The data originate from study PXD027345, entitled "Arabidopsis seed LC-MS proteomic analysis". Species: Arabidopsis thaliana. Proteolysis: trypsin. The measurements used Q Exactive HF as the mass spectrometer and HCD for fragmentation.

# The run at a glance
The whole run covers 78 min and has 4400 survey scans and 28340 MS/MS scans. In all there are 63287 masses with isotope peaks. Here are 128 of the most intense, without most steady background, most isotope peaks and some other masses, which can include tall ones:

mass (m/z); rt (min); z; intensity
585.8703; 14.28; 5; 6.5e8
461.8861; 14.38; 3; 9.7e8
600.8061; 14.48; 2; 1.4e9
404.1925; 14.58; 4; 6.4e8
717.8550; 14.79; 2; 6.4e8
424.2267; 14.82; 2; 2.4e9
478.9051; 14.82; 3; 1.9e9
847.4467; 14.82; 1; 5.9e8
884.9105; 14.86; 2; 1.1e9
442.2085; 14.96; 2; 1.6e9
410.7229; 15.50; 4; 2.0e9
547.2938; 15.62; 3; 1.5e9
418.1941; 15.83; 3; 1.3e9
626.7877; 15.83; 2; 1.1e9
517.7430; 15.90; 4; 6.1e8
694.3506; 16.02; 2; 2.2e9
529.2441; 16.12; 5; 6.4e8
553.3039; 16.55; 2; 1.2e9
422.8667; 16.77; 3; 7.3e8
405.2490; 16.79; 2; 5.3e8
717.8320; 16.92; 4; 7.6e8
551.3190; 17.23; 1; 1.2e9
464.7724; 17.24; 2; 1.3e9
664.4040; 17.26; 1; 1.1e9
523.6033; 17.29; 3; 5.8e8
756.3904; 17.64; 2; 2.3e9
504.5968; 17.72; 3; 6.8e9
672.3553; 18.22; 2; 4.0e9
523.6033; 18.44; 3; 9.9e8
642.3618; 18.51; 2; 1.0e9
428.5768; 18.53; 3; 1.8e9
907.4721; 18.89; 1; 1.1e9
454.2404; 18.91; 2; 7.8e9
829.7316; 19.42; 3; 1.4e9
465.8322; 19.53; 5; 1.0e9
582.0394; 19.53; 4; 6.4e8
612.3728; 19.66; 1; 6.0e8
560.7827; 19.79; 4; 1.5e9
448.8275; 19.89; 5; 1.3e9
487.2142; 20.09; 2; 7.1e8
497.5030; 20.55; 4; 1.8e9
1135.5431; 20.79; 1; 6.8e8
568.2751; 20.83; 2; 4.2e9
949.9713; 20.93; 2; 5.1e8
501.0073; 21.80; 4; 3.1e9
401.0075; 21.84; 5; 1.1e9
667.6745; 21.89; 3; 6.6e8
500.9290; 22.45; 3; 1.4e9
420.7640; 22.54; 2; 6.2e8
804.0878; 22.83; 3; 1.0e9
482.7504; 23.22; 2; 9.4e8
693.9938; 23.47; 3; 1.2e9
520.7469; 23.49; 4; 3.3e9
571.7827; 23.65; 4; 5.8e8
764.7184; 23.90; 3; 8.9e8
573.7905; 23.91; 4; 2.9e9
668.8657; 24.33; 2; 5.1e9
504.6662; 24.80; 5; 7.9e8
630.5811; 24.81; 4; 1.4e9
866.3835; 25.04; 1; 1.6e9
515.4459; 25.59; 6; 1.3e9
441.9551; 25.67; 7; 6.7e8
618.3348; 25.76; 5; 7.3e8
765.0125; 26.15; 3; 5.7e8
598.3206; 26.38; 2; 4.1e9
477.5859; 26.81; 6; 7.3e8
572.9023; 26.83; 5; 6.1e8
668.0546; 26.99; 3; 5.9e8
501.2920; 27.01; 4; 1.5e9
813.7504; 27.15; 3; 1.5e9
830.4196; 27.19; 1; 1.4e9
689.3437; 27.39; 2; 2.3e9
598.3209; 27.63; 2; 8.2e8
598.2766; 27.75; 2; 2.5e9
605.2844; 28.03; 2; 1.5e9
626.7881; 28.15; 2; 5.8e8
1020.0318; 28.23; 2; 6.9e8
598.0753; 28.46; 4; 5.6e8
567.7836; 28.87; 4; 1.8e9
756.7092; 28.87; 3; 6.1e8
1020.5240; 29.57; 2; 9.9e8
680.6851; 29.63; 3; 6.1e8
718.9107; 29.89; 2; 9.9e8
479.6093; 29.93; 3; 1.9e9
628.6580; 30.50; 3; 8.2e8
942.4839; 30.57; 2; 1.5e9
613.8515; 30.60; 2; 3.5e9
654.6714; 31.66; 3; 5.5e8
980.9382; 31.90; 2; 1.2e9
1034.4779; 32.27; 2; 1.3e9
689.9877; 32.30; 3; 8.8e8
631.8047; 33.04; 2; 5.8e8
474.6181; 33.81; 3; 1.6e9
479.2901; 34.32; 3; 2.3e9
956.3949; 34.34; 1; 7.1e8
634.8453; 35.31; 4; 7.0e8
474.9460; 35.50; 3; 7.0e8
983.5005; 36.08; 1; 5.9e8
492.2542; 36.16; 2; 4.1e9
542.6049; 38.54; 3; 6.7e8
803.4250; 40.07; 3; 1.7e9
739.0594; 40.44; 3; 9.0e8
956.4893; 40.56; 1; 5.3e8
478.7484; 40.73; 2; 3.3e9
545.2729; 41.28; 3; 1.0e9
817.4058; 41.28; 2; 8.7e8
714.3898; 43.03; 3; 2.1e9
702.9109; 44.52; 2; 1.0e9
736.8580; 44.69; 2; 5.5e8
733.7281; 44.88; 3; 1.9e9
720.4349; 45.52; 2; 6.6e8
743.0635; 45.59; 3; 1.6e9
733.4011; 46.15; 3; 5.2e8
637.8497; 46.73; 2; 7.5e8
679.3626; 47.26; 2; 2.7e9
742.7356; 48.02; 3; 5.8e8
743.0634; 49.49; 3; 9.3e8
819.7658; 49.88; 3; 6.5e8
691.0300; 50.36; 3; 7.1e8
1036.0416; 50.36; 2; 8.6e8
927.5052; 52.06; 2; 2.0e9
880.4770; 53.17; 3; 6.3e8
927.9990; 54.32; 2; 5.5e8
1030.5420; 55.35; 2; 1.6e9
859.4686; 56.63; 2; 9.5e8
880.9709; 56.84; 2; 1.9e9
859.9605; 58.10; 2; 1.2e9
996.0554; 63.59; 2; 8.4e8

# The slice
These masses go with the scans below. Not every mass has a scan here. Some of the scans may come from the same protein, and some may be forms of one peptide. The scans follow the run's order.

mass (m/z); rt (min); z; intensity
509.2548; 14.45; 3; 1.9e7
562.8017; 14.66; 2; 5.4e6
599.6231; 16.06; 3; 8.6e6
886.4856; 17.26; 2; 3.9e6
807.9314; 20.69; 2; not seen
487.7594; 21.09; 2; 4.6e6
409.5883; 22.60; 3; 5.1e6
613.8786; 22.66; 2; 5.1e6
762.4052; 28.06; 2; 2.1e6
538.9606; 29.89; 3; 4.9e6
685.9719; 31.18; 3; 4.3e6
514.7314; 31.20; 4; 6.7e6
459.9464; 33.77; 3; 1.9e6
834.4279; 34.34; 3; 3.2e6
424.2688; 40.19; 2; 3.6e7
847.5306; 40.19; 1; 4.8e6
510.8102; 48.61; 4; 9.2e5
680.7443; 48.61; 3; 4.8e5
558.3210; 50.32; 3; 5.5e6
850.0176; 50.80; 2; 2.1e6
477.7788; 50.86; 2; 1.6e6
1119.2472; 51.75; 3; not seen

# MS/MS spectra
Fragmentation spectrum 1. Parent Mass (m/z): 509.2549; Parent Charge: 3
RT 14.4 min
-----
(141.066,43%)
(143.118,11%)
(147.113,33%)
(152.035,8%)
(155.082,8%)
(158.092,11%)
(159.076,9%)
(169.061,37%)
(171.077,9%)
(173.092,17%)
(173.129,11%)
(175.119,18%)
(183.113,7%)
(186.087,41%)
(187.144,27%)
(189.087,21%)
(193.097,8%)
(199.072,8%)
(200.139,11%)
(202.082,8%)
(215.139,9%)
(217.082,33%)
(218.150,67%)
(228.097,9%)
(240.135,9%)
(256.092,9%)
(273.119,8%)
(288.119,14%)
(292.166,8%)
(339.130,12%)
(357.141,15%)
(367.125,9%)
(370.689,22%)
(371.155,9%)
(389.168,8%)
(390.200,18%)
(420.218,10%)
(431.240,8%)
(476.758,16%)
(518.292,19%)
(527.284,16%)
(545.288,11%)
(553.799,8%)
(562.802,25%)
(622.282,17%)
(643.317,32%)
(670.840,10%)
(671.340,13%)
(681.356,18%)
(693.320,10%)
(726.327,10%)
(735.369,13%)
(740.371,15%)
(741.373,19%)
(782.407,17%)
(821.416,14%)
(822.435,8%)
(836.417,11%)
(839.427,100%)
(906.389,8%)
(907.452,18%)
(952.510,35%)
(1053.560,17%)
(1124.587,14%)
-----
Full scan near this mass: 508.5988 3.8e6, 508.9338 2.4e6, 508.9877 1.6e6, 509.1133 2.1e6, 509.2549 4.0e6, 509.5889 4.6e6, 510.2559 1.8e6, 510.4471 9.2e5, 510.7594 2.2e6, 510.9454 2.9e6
Likeliest peptide: ANSEATLGTYKGDAK - high
From: Fructose-bisphosphate aldolase 8, cytosolic (FBA8, Q9LF98)
Peaks accounted for:
147.113  y1
218.150  y2
390.200  y4
518.292  y5
681.356  y6
782.407  y7
839.427  y8
420.218  y8++
952.510  y9
476.758  y9++
1053.560  y10
527.284  y10++
1124.587  y11
562.802  y11++
670.840  y13++
186.087  b2
273.119  b3
200.139  y2-H2O
821.416  y8-H2O
553.799  y11-H2O++
169.061  b2-NH3
256.092  b3-NH3
158.092  a2
141.066  internal GT-H2O
155.082  internal AT-H2O
159.076  internal GT
173.092  internal AT
187.144  internal TL-CO
189.087  internal SE-CO
199.072  internal SE-H2O
202.082  internal NS
215.139  internal TL
217.082  internal SE
288.119  internal SEA
292.166  internal YK
389.168  internal SEAT
671.340  y13++ iso1

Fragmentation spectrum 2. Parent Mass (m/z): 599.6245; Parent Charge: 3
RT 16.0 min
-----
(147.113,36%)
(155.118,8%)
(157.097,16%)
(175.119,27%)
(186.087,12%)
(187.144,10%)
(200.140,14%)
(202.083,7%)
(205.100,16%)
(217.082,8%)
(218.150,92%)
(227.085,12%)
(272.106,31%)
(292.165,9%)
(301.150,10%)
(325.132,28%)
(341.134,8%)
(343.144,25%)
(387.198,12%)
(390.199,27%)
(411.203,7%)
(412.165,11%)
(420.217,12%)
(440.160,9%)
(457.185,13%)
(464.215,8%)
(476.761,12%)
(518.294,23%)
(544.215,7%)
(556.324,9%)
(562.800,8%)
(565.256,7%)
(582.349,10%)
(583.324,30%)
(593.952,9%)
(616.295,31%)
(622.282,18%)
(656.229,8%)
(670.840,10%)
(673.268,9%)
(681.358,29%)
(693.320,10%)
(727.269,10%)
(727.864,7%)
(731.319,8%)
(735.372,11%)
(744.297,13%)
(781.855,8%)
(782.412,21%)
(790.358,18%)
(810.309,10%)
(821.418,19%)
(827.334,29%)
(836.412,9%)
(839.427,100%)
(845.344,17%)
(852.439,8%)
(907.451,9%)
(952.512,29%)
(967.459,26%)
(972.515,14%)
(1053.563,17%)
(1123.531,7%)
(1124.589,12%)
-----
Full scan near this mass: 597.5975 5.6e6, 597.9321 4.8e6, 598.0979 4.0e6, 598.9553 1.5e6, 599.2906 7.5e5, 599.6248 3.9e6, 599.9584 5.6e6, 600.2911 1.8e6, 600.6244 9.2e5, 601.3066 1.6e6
Against scan 1, the neutral mass is about 271.11 Da heavier. The peaks in common include that scan's y8, y8++, y9, y9++, y10, y11, y11++ and y13++. Shifted by that mass: scan 1's b2 to 457.185 (b4 here), b3 to 544.215 (b5 here).
Likeliest peptide: C(pyrocam)KANSEATLGTYKGDAK - medium
From: Fructose-bisphosphate aldolase 8, cytosolic (FBA8, Q9LF98), if the peptide is right
Peaks accounted for:
147.113  y1
218.150  y2
390.199  y4
518.294  y5
681.358  y6
782.412  y7
839.427  y8
420.217  y8++
952.512  y9
476.761  y9++
1053.563  y10
1124.589  y11
562.800  y11++
670.840  y13++
727.864  y14++
272.106  b2
343.144  b3
457.185  b4
544.215  b5
673.268  b6
744.297  b7
845.344  b8
790.358  b15++
200.140  y2-H2O
821.418  y8-H2O
325.132  b3-H2O
440.160  b4-NH3
656.229  b6-NH3
727.269  b7-NH3
827.334  b8-H2O
593.952  parent-NH3+++
186.087  internal AN
202.083  internal NS
217.082  internal SE
292.165  internal YK
301.150  internal KGD
464.215  internal YKGD

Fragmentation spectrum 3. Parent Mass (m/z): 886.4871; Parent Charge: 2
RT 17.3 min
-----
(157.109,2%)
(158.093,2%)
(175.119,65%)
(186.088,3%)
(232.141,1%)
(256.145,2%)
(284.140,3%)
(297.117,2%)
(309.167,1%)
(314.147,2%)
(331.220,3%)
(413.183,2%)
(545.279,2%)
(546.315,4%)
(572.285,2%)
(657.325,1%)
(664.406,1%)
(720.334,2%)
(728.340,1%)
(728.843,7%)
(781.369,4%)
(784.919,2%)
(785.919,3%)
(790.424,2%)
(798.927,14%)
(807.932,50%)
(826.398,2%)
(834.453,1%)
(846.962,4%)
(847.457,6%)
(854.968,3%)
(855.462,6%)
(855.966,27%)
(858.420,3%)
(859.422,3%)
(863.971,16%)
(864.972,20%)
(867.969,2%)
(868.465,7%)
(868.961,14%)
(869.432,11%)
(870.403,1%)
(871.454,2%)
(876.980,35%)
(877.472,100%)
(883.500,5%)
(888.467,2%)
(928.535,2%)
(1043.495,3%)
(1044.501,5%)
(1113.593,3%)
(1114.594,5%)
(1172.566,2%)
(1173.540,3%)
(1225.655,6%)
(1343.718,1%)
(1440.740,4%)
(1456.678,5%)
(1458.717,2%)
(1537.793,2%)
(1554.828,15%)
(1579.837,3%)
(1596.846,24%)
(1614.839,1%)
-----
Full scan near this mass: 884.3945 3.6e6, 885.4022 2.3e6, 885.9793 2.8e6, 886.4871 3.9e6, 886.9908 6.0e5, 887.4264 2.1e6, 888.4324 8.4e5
Likeliest peptide: RLASINVENVETNRR at M+1 - medium
From: Fructose-bisphosphate aldolase 8, cytosolic (FBA8, Q9LF98), if the peptide is right
Peaks accounted for:
175.119  y1
331.220  y2
546.315  y4
888.467  y7
807.932  y14++
883.500  b8
1225.655  b11
1440.740  b13
1596.846  b14
798.927  b14++
157.109  y1-H2O
158.093  y1-NH3
876.980  parent-H2O++
877.472  parent-NH3++

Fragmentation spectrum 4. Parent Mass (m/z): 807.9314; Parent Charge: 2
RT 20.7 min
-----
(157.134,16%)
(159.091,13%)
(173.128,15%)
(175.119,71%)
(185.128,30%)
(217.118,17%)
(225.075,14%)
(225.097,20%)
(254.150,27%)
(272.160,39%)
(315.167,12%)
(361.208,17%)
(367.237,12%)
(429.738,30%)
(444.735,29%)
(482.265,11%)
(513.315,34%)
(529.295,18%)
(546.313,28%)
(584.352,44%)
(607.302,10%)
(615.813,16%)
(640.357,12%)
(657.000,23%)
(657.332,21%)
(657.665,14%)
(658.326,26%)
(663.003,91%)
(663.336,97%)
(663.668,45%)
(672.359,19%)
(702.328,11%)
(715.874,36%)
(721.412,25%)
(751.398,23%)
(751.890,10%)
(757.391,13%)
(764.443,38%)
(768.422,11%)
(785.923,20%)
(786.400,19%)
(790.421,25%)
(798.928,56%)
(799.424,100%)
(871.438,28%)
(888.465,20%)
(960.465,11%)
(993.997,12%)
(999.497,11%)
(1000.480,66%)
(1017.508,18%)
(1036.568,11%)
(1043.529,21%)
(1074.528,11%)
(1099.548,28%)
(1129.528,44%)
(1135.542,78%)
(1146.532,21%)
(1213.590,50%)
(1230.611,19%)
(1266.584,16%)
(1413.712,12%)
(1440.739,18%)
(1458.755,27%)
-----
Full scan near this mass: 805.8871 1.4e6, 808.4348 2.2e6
Likeliest peptide: LASINVENVETNRR - high
From: Fructose-bisphosphate aldolase 8, cytosolic (FBA8, Q9LF98)
Peaks accounted for:
175.119  y1
546.313  y4
888.465  y7
444.735  y7++
1017.508  y8
1230.611  y10
615.813  y10++
672.359  y11++
715.874  y12++
751.398  y13++
185.128  b2
272.160  b3
1440.739  b13
658.326  y5-NH3
757.391  y6-NH3
871.438  y7-NH3
999.497  y8-H2O
1000.480  y8-NH3
1099.548  y9-NH3
1213.590  y10-NH3
607.302  y10-NH3++
1413.712  y12-NH3
254.150  b3-H2O
367.237  b4-H2O
482.265  b5-NH3
157.134  a2
798.928  parent-H2O++
799.424  parent-NH3++
315.167  internal SIN

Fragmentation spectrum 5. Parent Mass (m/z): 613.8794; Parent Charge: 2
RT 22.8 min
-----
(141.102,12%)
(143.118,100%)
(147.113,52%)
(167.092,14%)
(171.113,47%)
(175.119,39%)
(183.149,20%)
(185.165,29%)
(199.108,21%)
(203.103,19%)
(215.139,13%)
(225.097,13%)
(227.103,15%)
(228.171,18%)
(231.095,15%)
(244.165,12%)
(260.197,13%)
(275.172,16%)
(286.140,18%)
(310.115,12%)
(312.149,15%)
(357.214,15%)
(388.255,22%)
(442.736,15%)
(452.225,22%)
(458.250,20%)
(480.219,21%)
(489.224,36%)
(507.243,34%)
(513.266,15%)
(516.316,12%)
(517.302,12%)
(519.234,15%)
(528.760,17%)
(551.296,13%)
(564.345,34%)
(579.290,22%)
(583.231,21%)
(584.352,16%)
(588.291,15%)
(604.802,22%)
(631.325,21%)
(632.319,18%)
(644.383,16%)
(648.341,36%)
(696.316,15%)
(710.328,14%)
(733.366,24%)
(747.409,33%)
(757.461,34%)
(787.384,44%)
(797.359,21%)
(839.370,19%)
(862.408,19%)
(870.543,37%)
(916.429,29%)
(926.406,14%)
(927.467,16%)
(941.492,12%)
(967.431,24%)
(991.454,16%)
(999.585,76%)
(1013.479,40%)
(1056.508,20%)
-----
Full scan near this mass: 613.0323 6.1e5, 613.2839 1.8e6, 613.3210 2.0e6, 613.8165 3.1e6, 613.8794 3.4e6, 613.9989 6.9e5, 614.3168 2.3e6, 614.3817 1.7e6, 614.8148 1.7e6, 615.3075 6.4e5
Likeliest peptide: VKELLQQLGAK - high
From: Glutaredoxin-C2 (GRXC2, Q9FNE2)
Peaks accounted for:
147.113  y1
275.172  y3
388.255  y4
516.316  y5
757.461  y7
870.543  y8
999.585  y9
564.345  y10++
228.171  b2
357.214  b3
Further peaks fit a co-eluting peptide: GLDGHVMEQLK, 2+, precursor 613.81. Ions: b2 171.113, y2 260.197, b3 286.140, b5 480.219, y4 517.302, b6 579.290, y5 648.341, b7 710.328, y6 747.409, b8 839.370, y8 941.492, b9 967.431

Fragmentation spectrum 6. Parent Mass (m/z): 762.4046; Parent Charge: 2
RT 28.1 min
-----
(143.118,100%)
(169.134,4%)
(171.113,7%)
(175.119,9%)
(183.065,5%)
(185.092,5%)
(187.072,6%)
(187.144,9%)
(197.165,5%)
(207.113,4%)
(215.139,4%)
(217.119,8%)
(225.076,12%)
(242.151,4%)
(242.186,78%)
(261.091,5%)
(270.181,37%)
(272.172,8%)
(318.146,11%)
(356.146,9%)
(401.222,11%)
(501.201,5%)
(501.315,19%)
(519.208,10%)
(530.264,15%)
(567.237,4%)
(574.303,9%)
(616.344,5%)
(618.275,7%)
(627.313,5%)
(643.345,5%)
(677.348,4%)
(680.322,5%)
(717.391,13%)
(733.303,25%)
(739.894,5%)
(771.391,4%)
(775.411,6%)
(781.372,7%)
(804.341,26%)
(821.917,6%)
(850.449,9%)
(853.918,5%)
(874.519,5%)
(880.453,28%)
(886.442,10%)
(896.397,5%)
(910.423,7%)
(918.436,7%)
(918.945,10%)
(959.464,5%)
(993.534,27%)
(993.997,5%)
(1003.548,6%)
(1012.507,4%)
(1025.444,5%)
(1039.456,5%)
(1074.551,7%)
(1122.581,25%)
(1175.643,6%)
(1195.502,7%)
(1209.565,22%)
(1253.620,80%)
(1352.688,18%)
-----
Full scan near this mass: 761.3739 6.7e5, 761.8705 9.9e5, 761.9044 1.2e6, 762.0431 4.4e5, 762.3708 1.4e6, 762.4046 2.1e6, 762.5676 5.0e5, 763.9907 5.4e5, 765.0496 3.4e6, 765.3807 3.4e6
Likeliest peptide: not identified

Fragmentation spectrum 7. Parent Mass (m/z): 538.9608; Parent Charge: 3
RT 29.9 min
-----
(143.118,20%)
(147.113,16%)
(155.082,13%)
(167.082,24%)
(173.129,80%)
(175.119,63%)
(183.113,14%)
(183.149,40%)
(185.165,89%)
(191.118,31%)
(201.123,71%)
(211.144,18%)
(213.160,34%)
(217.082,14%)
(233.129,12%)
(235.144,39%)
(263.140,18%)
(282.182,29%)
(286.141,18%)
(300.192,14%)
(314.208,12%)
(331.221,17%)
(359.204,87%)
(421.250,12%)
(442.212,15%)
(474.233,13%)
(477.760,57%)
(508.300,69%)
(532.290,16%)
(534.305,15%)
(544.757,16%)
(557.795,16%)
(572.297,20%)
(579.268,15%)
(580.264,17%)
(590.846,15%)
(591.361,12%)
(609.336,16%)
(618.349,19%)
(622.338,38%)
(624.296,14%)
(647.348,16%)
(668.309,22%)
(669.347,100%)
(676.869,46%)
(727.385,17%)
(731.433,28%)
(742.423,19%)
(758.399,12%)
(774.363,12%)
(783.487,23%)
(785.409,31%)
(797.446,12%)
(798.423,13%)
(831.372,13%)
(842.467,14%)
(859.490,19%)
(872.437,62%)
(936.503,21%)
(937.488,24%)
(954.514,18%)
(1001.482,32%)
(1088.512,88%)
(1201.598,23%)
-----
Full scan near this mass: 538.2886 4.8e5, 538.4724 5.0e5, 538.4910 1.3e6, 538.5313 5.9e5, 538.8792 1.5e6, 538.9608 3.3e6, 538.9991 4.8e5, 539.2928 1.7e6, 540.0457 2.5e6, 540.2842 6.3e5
Likeliest peptide: VYGDIIPPNLSDRR - high
From: Succinate-semialdehyde dehydrogenase, mitochondrial (ALDH5F1, Q9SAK4)
Peaks accounted for:
175.119  y1
331.221  y2
954.514  y8
477.760  y8++
534.305  y9++
590.846  y10++
676.869  y12++
263.140  b2
936.503  y8-H2O
937.488  y8-NH3
235.144  a2

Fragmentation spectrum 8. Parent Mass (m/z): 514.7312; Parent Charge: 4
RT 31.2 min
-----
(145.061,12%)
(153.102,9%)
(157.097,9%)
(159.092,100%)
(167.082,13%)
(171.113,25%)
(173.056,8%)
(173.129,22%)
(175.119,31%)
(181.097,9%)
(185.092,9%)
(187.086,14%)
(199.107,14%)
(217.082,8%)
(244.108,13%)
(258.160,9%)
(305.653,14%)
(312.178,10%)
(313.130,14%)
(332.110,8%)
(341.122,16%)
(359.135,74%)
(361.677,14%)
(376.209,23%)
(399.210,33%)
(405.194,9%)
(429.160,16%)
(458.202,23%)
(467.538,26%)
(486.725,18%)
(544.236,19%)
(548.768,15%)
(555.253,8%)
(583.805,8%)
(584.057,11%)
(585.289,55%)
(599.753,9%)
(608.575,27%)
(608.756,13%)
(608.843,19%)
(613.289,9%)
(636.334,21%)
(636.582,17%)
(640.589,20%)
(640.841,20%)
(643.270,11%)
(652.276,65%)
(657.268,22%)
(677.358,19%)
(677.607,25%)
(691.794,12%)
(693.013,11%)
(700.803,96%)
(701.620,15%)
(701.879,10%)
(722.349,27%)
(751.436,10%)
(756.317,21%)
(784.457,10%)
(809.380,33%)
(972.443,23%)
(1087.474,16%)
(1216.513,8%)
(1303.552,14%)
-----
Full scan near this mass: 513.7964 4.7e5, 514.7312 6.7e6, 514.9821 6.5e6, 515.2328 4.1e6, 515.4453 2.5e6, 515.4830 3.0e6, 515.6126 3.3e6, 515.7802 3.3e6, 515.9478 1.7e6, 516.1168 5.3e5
Likeliest peptide: DGWVPTPSEDYSHWSHR - high
From: Early nodulin-like protein 3 (ENODL3, F4JL85)
Peaks accounted for:
175.119  y1
312.178  y2
399.210  y3
585.289  y4
722.349  y5
361.677  y5++
809.380  y6
405.194  y6++
972.443  y7
486.725  y7++
1087.474  y8
544.236  y8++
1216.513  y9
608.756  y9++
1303.552  y10
652.276  y10++
700.803  y11++
467.538  y11+++
173.056  b2
359.135  b3
458.202  b4
555.253  b5
599.753  y9-H2O++
643.270  y10-H2O++
691.794  y11-H2O++
341.122  b3-H2O
145.061  a2
157.097  internal PS-CO
167.082  internal PS-H2O
171.113  internal PT-CO
181.097  internal PT-H2O
185.092  internal PS
199.107  internal PT
217.082  internal SE
244.108  internal GW
332.110  internal SED
429.160  internal PSED
159.092  immonium W

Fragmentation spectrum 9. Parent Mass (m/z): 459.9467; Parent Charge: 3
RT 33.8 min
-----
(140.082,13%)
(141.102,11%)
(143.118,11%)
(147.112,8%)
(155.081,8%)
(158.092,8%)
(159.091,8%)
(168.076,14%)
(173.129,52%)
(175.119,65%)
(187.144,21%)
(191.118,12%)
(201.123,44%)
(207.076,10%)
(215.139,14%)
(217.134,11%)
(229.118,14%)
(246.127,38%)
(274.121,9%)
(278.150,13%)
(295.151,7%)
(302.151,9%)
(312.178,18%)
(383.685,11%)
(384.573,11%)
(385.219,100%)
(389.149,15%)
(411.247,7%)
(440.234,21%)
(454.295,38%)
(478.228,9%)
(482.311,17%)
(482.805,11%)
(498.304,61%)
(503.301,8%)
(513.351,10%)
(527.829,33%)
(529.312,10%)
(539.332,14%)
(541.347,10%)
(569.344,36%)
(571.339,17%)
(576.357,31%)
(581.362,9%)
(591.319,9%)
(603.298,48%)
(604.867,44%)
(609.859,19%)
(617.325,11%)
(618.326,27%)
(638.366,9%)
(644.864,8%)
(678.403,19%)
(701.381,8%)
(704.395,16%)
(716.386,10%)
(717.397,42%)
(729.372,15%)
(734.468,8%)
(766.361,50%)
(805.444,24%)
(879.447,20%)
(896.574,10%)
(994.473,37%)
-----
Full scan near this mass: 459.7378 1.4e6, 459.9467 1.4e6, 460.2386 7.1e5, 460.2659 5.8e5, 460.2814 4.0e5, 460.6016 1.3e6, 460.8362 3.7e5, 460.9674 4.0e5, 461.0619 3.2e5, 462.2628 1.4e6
Likeliest peptide: no peptide assigned

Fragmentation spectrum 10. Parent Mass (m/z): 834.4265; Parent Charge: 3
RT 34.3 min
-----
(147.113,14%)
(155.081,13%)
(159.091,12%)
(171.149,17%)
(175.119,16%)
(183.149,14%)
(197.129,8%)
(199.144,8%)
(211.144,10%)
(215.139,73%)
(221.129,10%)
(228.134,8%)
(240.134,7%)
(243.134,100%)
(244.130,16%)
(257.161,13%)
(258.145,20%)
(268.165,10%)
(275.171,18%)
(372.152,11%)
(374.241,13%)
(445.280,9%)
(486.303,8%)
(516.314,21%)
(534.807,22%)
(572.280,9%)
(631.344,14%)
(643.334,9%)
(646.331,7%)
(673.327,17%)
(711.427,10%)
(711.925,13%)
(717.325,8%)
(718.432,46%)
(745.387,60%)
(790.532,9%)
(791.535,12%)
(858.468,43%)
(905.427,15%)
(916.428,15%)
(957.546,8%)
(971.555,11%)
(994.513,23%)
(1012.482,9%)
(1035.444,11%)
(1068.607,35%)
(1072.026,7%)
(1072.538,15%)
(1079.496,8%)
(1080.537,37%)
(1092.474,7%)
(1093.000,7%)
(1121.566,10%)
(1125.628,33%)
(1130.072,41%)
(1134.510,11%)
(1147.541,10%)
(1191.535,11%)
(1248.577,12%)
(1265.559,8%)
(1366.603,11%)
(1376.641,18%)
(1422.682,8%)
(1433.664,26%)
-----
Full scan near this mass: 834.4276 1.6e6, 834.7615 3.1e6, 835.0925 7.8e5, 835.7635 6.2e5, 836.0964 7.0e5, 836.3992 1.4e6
Likeliest peptide: LEVGDGFRDGTTQGPLINDAAVQK - high
From: Succinate-semialdehyde dehydrogenase, mitochondrial (ALDH5F1, Q9SAK4)
Peaks accounted for:
147.113  y1
275.171  y2
374.241  y3
445.280  y4
516.314  y5
631.344  y6
745.387  y7
858.468  y8
971.555  y9
1068.607  y10
534.807  y10++
1125.628  y11
994.513  y19++
1080.537  y21++
1130.072  y22++
243.134  b2
1147.541  b11
1248.577  b12
1376.641  b13
1433.664  b14
257.161  y2-H2O
258.145  y2-NH3
1072.026  y21-NH3++
1121.566  y22-NH3++
215.139  a2
155.081  internal GP
183.149  internal PL-CO
211.144  internal PL
228.134  internal IN
268.165  internal GPL
372.152  internal NDAA

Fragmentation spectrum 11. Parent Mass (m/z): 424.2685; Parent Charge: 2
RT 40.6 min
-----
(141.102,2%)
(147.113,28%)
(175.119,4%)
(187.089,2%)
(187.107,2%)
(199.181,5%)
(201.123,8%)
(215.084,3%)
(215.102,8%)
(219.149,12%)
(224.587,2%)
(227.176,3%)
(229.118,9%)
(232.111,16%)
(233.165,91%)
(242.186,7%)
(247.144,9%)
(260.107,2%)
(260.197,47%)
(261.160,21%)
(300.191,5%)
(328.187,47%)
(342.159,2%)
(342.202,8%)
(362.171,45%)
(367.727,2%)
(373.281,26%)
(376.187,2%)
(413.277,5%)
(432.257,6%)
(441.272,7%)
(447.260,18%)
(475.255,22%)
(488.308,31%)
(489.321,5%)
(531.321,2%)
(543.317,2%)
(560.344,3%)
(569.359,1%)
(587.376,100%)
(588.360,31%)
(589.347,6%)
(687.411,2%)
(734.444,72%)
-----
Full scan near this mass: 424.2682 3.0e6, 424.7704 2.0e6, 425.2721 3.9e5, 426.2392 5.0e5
Likeliest peptide: LFVDILK - high
From: Fructose-bisphosphate aldolase 8, cytosolic (FBA8, Q9LF98)
Peaks accounted for:
147.113  y1
260.197  y2
373.281  y3
488.308  y4
587.376  y5
734.444  y6
367.727  y6++
261.160  b2
475.255  b4
242.186  y2-H2O
569.359  y5-H2O
233.165  a2
447.260  a4
187.107  internal VD-CO
199.181  internal IL-CO
201.123  internal DI-CO
215.102  internal VD
219.149  internal FV-CO
227.176  internal IL
229.118  internal DI
247.144  internal FV
328.187  internal VDI
342.202  internal DIL
362.171  internal FVD
441.272  internal VDIL

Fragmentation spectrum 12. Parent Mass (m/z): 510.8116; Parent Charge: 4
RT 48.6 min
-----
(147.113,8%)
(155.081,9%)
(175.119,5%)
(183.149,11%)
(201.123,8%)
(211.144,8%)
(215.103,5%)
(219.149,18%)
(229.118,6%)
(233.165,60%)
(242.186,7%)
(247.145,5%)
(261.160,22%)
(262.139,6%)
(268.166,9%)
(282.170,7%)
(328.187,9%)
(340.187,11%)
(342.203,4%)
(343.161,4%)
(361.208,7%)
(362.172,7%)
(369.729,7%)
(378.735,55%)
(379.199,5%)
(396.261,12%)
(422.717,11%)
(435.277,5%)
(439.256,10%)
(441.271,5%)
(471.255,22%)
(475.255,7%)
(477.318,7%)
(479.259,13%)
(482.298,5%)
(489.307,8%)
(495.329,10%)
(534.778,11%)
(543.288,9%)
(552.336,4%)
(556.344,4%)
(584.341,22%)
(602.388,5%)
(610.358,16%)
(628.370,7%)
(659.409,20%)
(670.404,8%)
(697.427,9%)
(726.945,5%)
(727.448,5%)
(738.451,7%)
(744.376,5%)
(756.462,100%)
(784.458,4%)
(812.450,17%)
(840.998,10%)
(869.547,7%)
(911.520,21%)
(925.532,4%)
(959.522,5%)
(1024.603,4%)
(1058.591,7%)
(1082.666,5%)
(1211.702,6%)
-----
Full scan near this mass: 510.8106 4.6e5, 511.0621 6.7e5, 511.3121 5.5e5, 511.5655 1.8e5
Compared with scan 11, this peptide measures about 1192.69 Da heavier. The peaks in common include scan 11's b2, b4 and y1.
Likeliest peptide: LFVDILKEGGVLPGIKVDK - high
From: Fructose-bisphosphate aldolase 8, cytosolic (FBA8, Q9LF98)
Peaks accounted for:
147.113  y1
262.139  y2
361.208  y3
489.307  y4
602.388  y5
659.409  y6
756.462  y7
378.735  y7++
869.547  y8
435.277  y8++
1082.666  y11
1211.702  y12
670.404  y13++
726.945  y14++
840.998  y16++
261.160  b2
475.255  b4
738.451  y7-H2O
369.729  y7-H2O++
233.165  a2
155.081  internal PG
183.149  internal LP-CO
201.123  internal DI-CO
211.144  internal LP
215.103  internal VD
219.149  internal FV-CO
229.118  internal DI
242.186  internal LK
247.145  internal FV
268.166  internal LPG
328.187  internal VDI
342.203  internal DIL
343.161  internal EGGV
362.172  internal FVD
396.261  internal PGIK
441.271  internal VDIL
495.329  internal PGIKV
610.358  internal PGIKVD
727.448  y14++ iso1

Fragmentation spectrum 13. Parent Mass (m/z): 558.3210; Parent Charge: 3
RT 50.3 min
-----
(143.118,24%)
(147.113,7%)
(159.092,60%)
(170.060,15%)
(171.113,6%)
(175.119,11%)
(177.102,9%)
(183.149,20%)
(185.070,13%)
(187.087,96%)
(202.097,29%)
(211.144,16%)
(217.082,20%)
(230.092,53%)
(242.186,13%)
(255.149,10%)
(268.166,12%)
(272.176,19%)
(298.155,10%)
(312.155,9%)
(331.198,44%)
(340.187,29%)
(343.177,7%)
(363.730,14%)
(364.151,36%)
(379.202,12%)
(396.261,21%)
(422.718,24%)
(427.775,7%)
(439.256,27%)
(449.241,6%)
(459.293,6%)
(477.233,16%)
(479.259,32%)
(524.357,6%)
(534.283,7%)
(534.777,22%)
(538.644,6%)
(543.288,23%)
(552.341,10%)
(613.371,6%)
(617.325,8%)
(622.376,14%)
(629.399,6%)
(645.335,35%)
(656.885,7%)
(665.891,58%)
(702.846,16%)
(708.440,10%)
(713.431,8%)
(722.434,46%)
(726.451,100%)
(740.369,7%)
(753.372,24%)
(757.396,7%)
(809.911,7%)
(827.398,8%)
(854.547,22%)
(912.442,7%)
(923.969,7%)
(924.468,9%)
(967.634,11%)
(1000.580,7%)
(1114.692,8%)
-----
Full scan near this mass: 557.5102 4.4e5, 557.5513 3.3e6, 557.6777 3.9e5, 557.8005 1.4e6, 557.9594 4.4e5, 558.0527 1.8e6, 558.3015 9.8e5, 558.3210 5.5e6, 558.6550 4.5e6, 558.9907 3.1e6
Likeliest peptide: no peptide assigned

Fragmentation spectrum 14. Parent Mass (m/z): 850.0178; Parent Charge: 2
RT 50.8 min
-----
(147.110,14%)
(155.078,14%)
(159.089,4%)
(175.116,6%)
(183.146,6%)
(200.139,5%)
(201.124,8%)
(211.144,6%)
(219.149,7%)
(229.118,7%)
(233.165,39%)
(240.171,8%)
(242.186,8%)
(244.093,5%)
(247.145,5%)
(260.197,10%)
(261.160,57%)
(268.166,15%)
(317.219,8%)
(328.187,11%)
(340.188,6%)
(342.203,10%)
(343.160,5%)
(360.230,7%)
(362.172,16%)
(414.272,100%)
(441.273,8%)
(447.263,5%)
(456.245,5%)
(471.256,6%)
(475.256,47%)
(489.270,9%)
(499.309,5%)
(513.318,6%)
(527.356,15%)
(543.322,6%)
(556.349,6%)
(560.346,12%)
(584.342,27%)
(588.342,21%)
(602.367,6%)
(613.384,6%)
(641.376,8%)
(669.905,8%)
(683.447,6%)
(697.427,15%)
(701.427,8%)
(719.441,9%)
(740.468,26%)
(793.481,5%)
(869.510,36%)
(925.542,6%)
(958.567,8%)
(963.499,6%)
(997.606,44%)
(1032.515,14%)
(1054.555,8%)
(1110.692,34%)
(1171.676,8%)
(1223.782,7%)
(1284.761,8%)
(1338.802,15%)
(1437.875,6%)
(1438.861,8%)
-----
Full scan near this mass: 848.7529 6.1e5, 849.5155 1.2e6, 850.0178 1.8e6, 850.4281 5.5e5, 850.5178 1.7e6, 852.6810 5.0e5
Likeliest peptide: LFVDILKEGGVLPGIK at M+1 - high
From: Fructose-bisphosphate aldolase 8, cytosolic (FBA8, Q9LF98)
Peaks accounted for:
260.197  y2
317.219  y3
414.272  y4
527.356  y5
683.447  y7
740.468  y8
869.510  y9
997.606  y10
499.309  y10++
1110.692  y11
1223.782  y12
1338.802  y13
669.905  y13++
1437.875  y14
719.441  y14++
261.160  b2
360.230  b3
475.256  b4
588.342  b5
701.427  b6
958.567  b8
1171.676  b11
1284.761  b12
242.186  y2-H2O
233.165  a2
447.263  a4
560.346  a5
201.124  internal DI-CO
211.144  internal LP
219.149  internal FV-CO
229.118  internal DI
244.093  internal EGG
247.145  internal FV
268.166  internal LPG
328.187  internal VDI
342.203  internal DIL
343.160  internal EGGV
362.172  internal FVD
441.273  internal VDIL

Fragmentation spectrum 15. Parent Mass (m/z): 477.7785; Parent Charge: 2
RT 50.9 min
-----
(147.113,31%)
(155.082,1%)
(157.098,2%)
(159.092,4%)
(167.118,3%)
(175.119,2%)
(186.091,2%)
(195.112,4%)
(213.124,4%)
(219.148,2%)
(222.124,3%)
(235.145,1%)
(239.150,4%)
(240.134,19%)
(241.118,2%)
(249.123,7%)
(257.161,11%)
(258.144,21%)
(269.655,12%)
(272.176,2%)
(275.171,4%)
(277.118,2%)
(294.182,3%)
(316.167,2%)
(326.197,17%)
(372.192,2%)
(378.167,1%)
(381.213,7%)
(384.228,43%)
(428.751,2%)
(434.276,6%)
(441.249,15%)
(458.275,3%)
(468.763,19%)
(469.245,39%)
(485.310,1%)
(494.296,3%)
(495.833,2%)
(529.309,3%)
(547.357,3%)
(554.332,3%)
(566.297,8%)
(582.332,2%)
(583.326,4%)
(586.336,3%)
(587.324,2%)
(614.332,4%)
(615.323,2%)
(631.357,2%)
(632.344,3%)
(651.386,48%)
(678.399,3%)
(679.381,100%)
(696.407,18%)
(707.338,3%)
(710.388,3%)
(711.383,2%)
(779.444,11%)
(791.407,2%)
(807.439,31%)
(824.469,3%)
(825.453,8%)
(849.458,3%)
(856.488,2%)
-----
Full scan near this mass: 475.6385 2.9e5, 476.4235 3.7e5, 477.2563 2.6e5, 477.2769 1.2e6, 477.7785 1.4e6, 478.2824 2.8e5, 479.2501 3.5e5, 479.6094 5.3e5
Likeliest peptide: GVTPINPQK at M+1 - medium
From: hypothetical protein (At4g01790, A0A654FL24), if the peptide is right
Peaks accounted for:
147.113  y1
275.171  y2
696.407  y6
157.098  b2
258.144  b3
582.332  b6
679.381  b7
807.439  b8
257.161  y2-H2O
469.245  y4-NH3
779.444  y7-H2O
240.134  b3-H2O
554.332  a6
651.386  a7
468.763  parent-NH3++

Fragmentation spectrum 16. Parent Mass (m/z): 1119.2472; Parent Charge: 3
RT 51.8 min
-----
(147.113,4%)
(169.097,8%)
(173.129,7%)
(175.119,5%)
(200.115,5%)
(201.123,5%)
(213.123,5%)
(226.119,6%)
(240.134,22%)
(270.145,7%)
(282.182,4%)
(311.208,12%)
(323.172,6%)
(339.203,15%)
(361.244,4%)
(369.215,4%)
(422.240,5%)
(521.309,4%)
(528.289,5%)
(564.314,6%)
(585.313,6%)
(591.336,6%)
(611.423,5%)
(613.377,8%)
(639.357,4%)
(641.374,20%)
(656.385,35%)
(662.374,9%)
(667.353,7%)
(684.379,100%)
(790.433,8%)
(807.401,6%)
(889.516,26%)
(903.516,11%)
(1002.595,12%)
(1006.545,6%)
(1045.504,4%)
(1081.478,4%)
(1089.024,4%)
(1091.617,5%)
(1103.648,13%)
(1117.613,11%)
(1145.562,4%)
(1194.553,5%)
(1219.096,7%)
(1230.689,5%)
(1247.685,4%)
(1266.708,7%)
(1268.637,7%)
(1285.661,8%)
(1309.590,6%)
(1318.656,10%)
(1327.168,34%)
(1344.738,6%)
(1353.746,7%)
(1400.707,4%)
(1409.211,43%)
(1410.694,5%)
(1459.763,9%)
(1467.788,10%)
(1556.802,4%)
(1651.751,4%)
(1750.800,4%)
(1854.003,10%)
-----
Likeliest peptide: TVPAAVPAIVFLSGGQSEEEATRNLNAMNQLK - fairly high
From: Fructose-bisphosphate aldolase 8, cytosolic (FBA8, Q9LF98) (or a close relative)
Peaks accounted for:
147.113  y1
1045.504  y19++
1089.024  y20++
1145.562  y21++
1219.096  y22++
1268.637  y23++
1409.211  y26++
201.123  b2
369.215  b4
1285.661  y11-NH3
807.401  y14-H2O++
1400.707  y26-NH3++
422.240  b5-H2O
521.309  b6-H2O
173.129  a2

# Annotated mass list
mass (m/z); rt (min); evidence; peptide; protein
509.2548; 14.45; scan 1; ANSEATLGTYKGDAK; FBA8
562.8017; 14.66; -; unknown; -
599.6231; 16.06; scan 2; C(pyrocam)KANSEATLGTYKGDAK (uncertain); FBA8, if the peptide is right
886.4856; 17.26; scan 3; RLASINVENVETNRR at M+1 (uncertain); FBA8, if the peptide is right
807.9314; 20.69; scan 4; LASINVENVETNRR; FBA8
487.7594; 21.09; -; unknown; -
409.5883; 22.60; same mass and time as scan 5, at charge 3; VKELLQQLGAK; GRXC2
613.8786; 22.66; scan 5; VKELLQQLGAK; GRXC2
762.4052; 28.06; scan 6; unknown; -
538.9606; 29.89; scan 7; VYGDIIPPNLSDRR; ALDH5F1
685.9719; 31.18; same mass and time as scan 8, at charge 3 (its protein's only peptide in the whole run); DGWVPTPSEDYSHWSHR; ENODL3 (rests on one peptide)
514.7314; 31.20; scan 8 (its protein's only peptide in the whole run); DGWVPTPSEDYSHWSHR; ENODL3 (rests on one peptide)
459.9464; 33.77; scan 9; unknown; -
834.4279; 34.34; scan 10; LEVGDGFRDGTTQGPLINDAAVQK; ALDH5F1
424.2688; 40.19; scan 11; LFVDILK; FBA8
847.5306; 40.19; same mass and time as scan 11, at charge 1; LFVDILK; FBA8
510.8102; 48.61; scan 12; LFVDILKEGGVLPGIKVDK; FBA8
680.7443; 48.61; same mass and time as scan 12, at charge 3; LFVDILKEGGVLPGIKVDK; FBA8
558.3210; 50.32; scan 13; unknown; -
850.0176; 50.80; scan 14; LFVDILKEGGVLPGIK at M+1; FBA8
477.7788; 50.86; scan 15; GVTPINPQK at M+1 (uncertain); hypothetical protein (A0A654FL24), if the peptide is right
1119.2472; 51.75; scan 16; TVPAAVPAIVFLSGGQSEEEATRNLNAMNQLK; FBA8 (or a close relative)

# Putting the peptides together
- Scans 1, 4, 11, 12, 14 and 16: 6 peptides of Fructose-bisphosphate aldolase 8, cytosolic (FBA8, Q9LF98). These scans cover residues 40-53, 88-106, 254-285 and 328-342 of its 358 residues. 1 of the peptides could also come from a close relative. Scans 2 and 3 may belong here too.
- Scans 7 and 10: 2 peptides of Succinate-semialdehyde dehydrogenase, mitochondrial (ALDH5F1, Q9SAK4). These scans cover residues 168-181 and 358-381 of its 528 residues.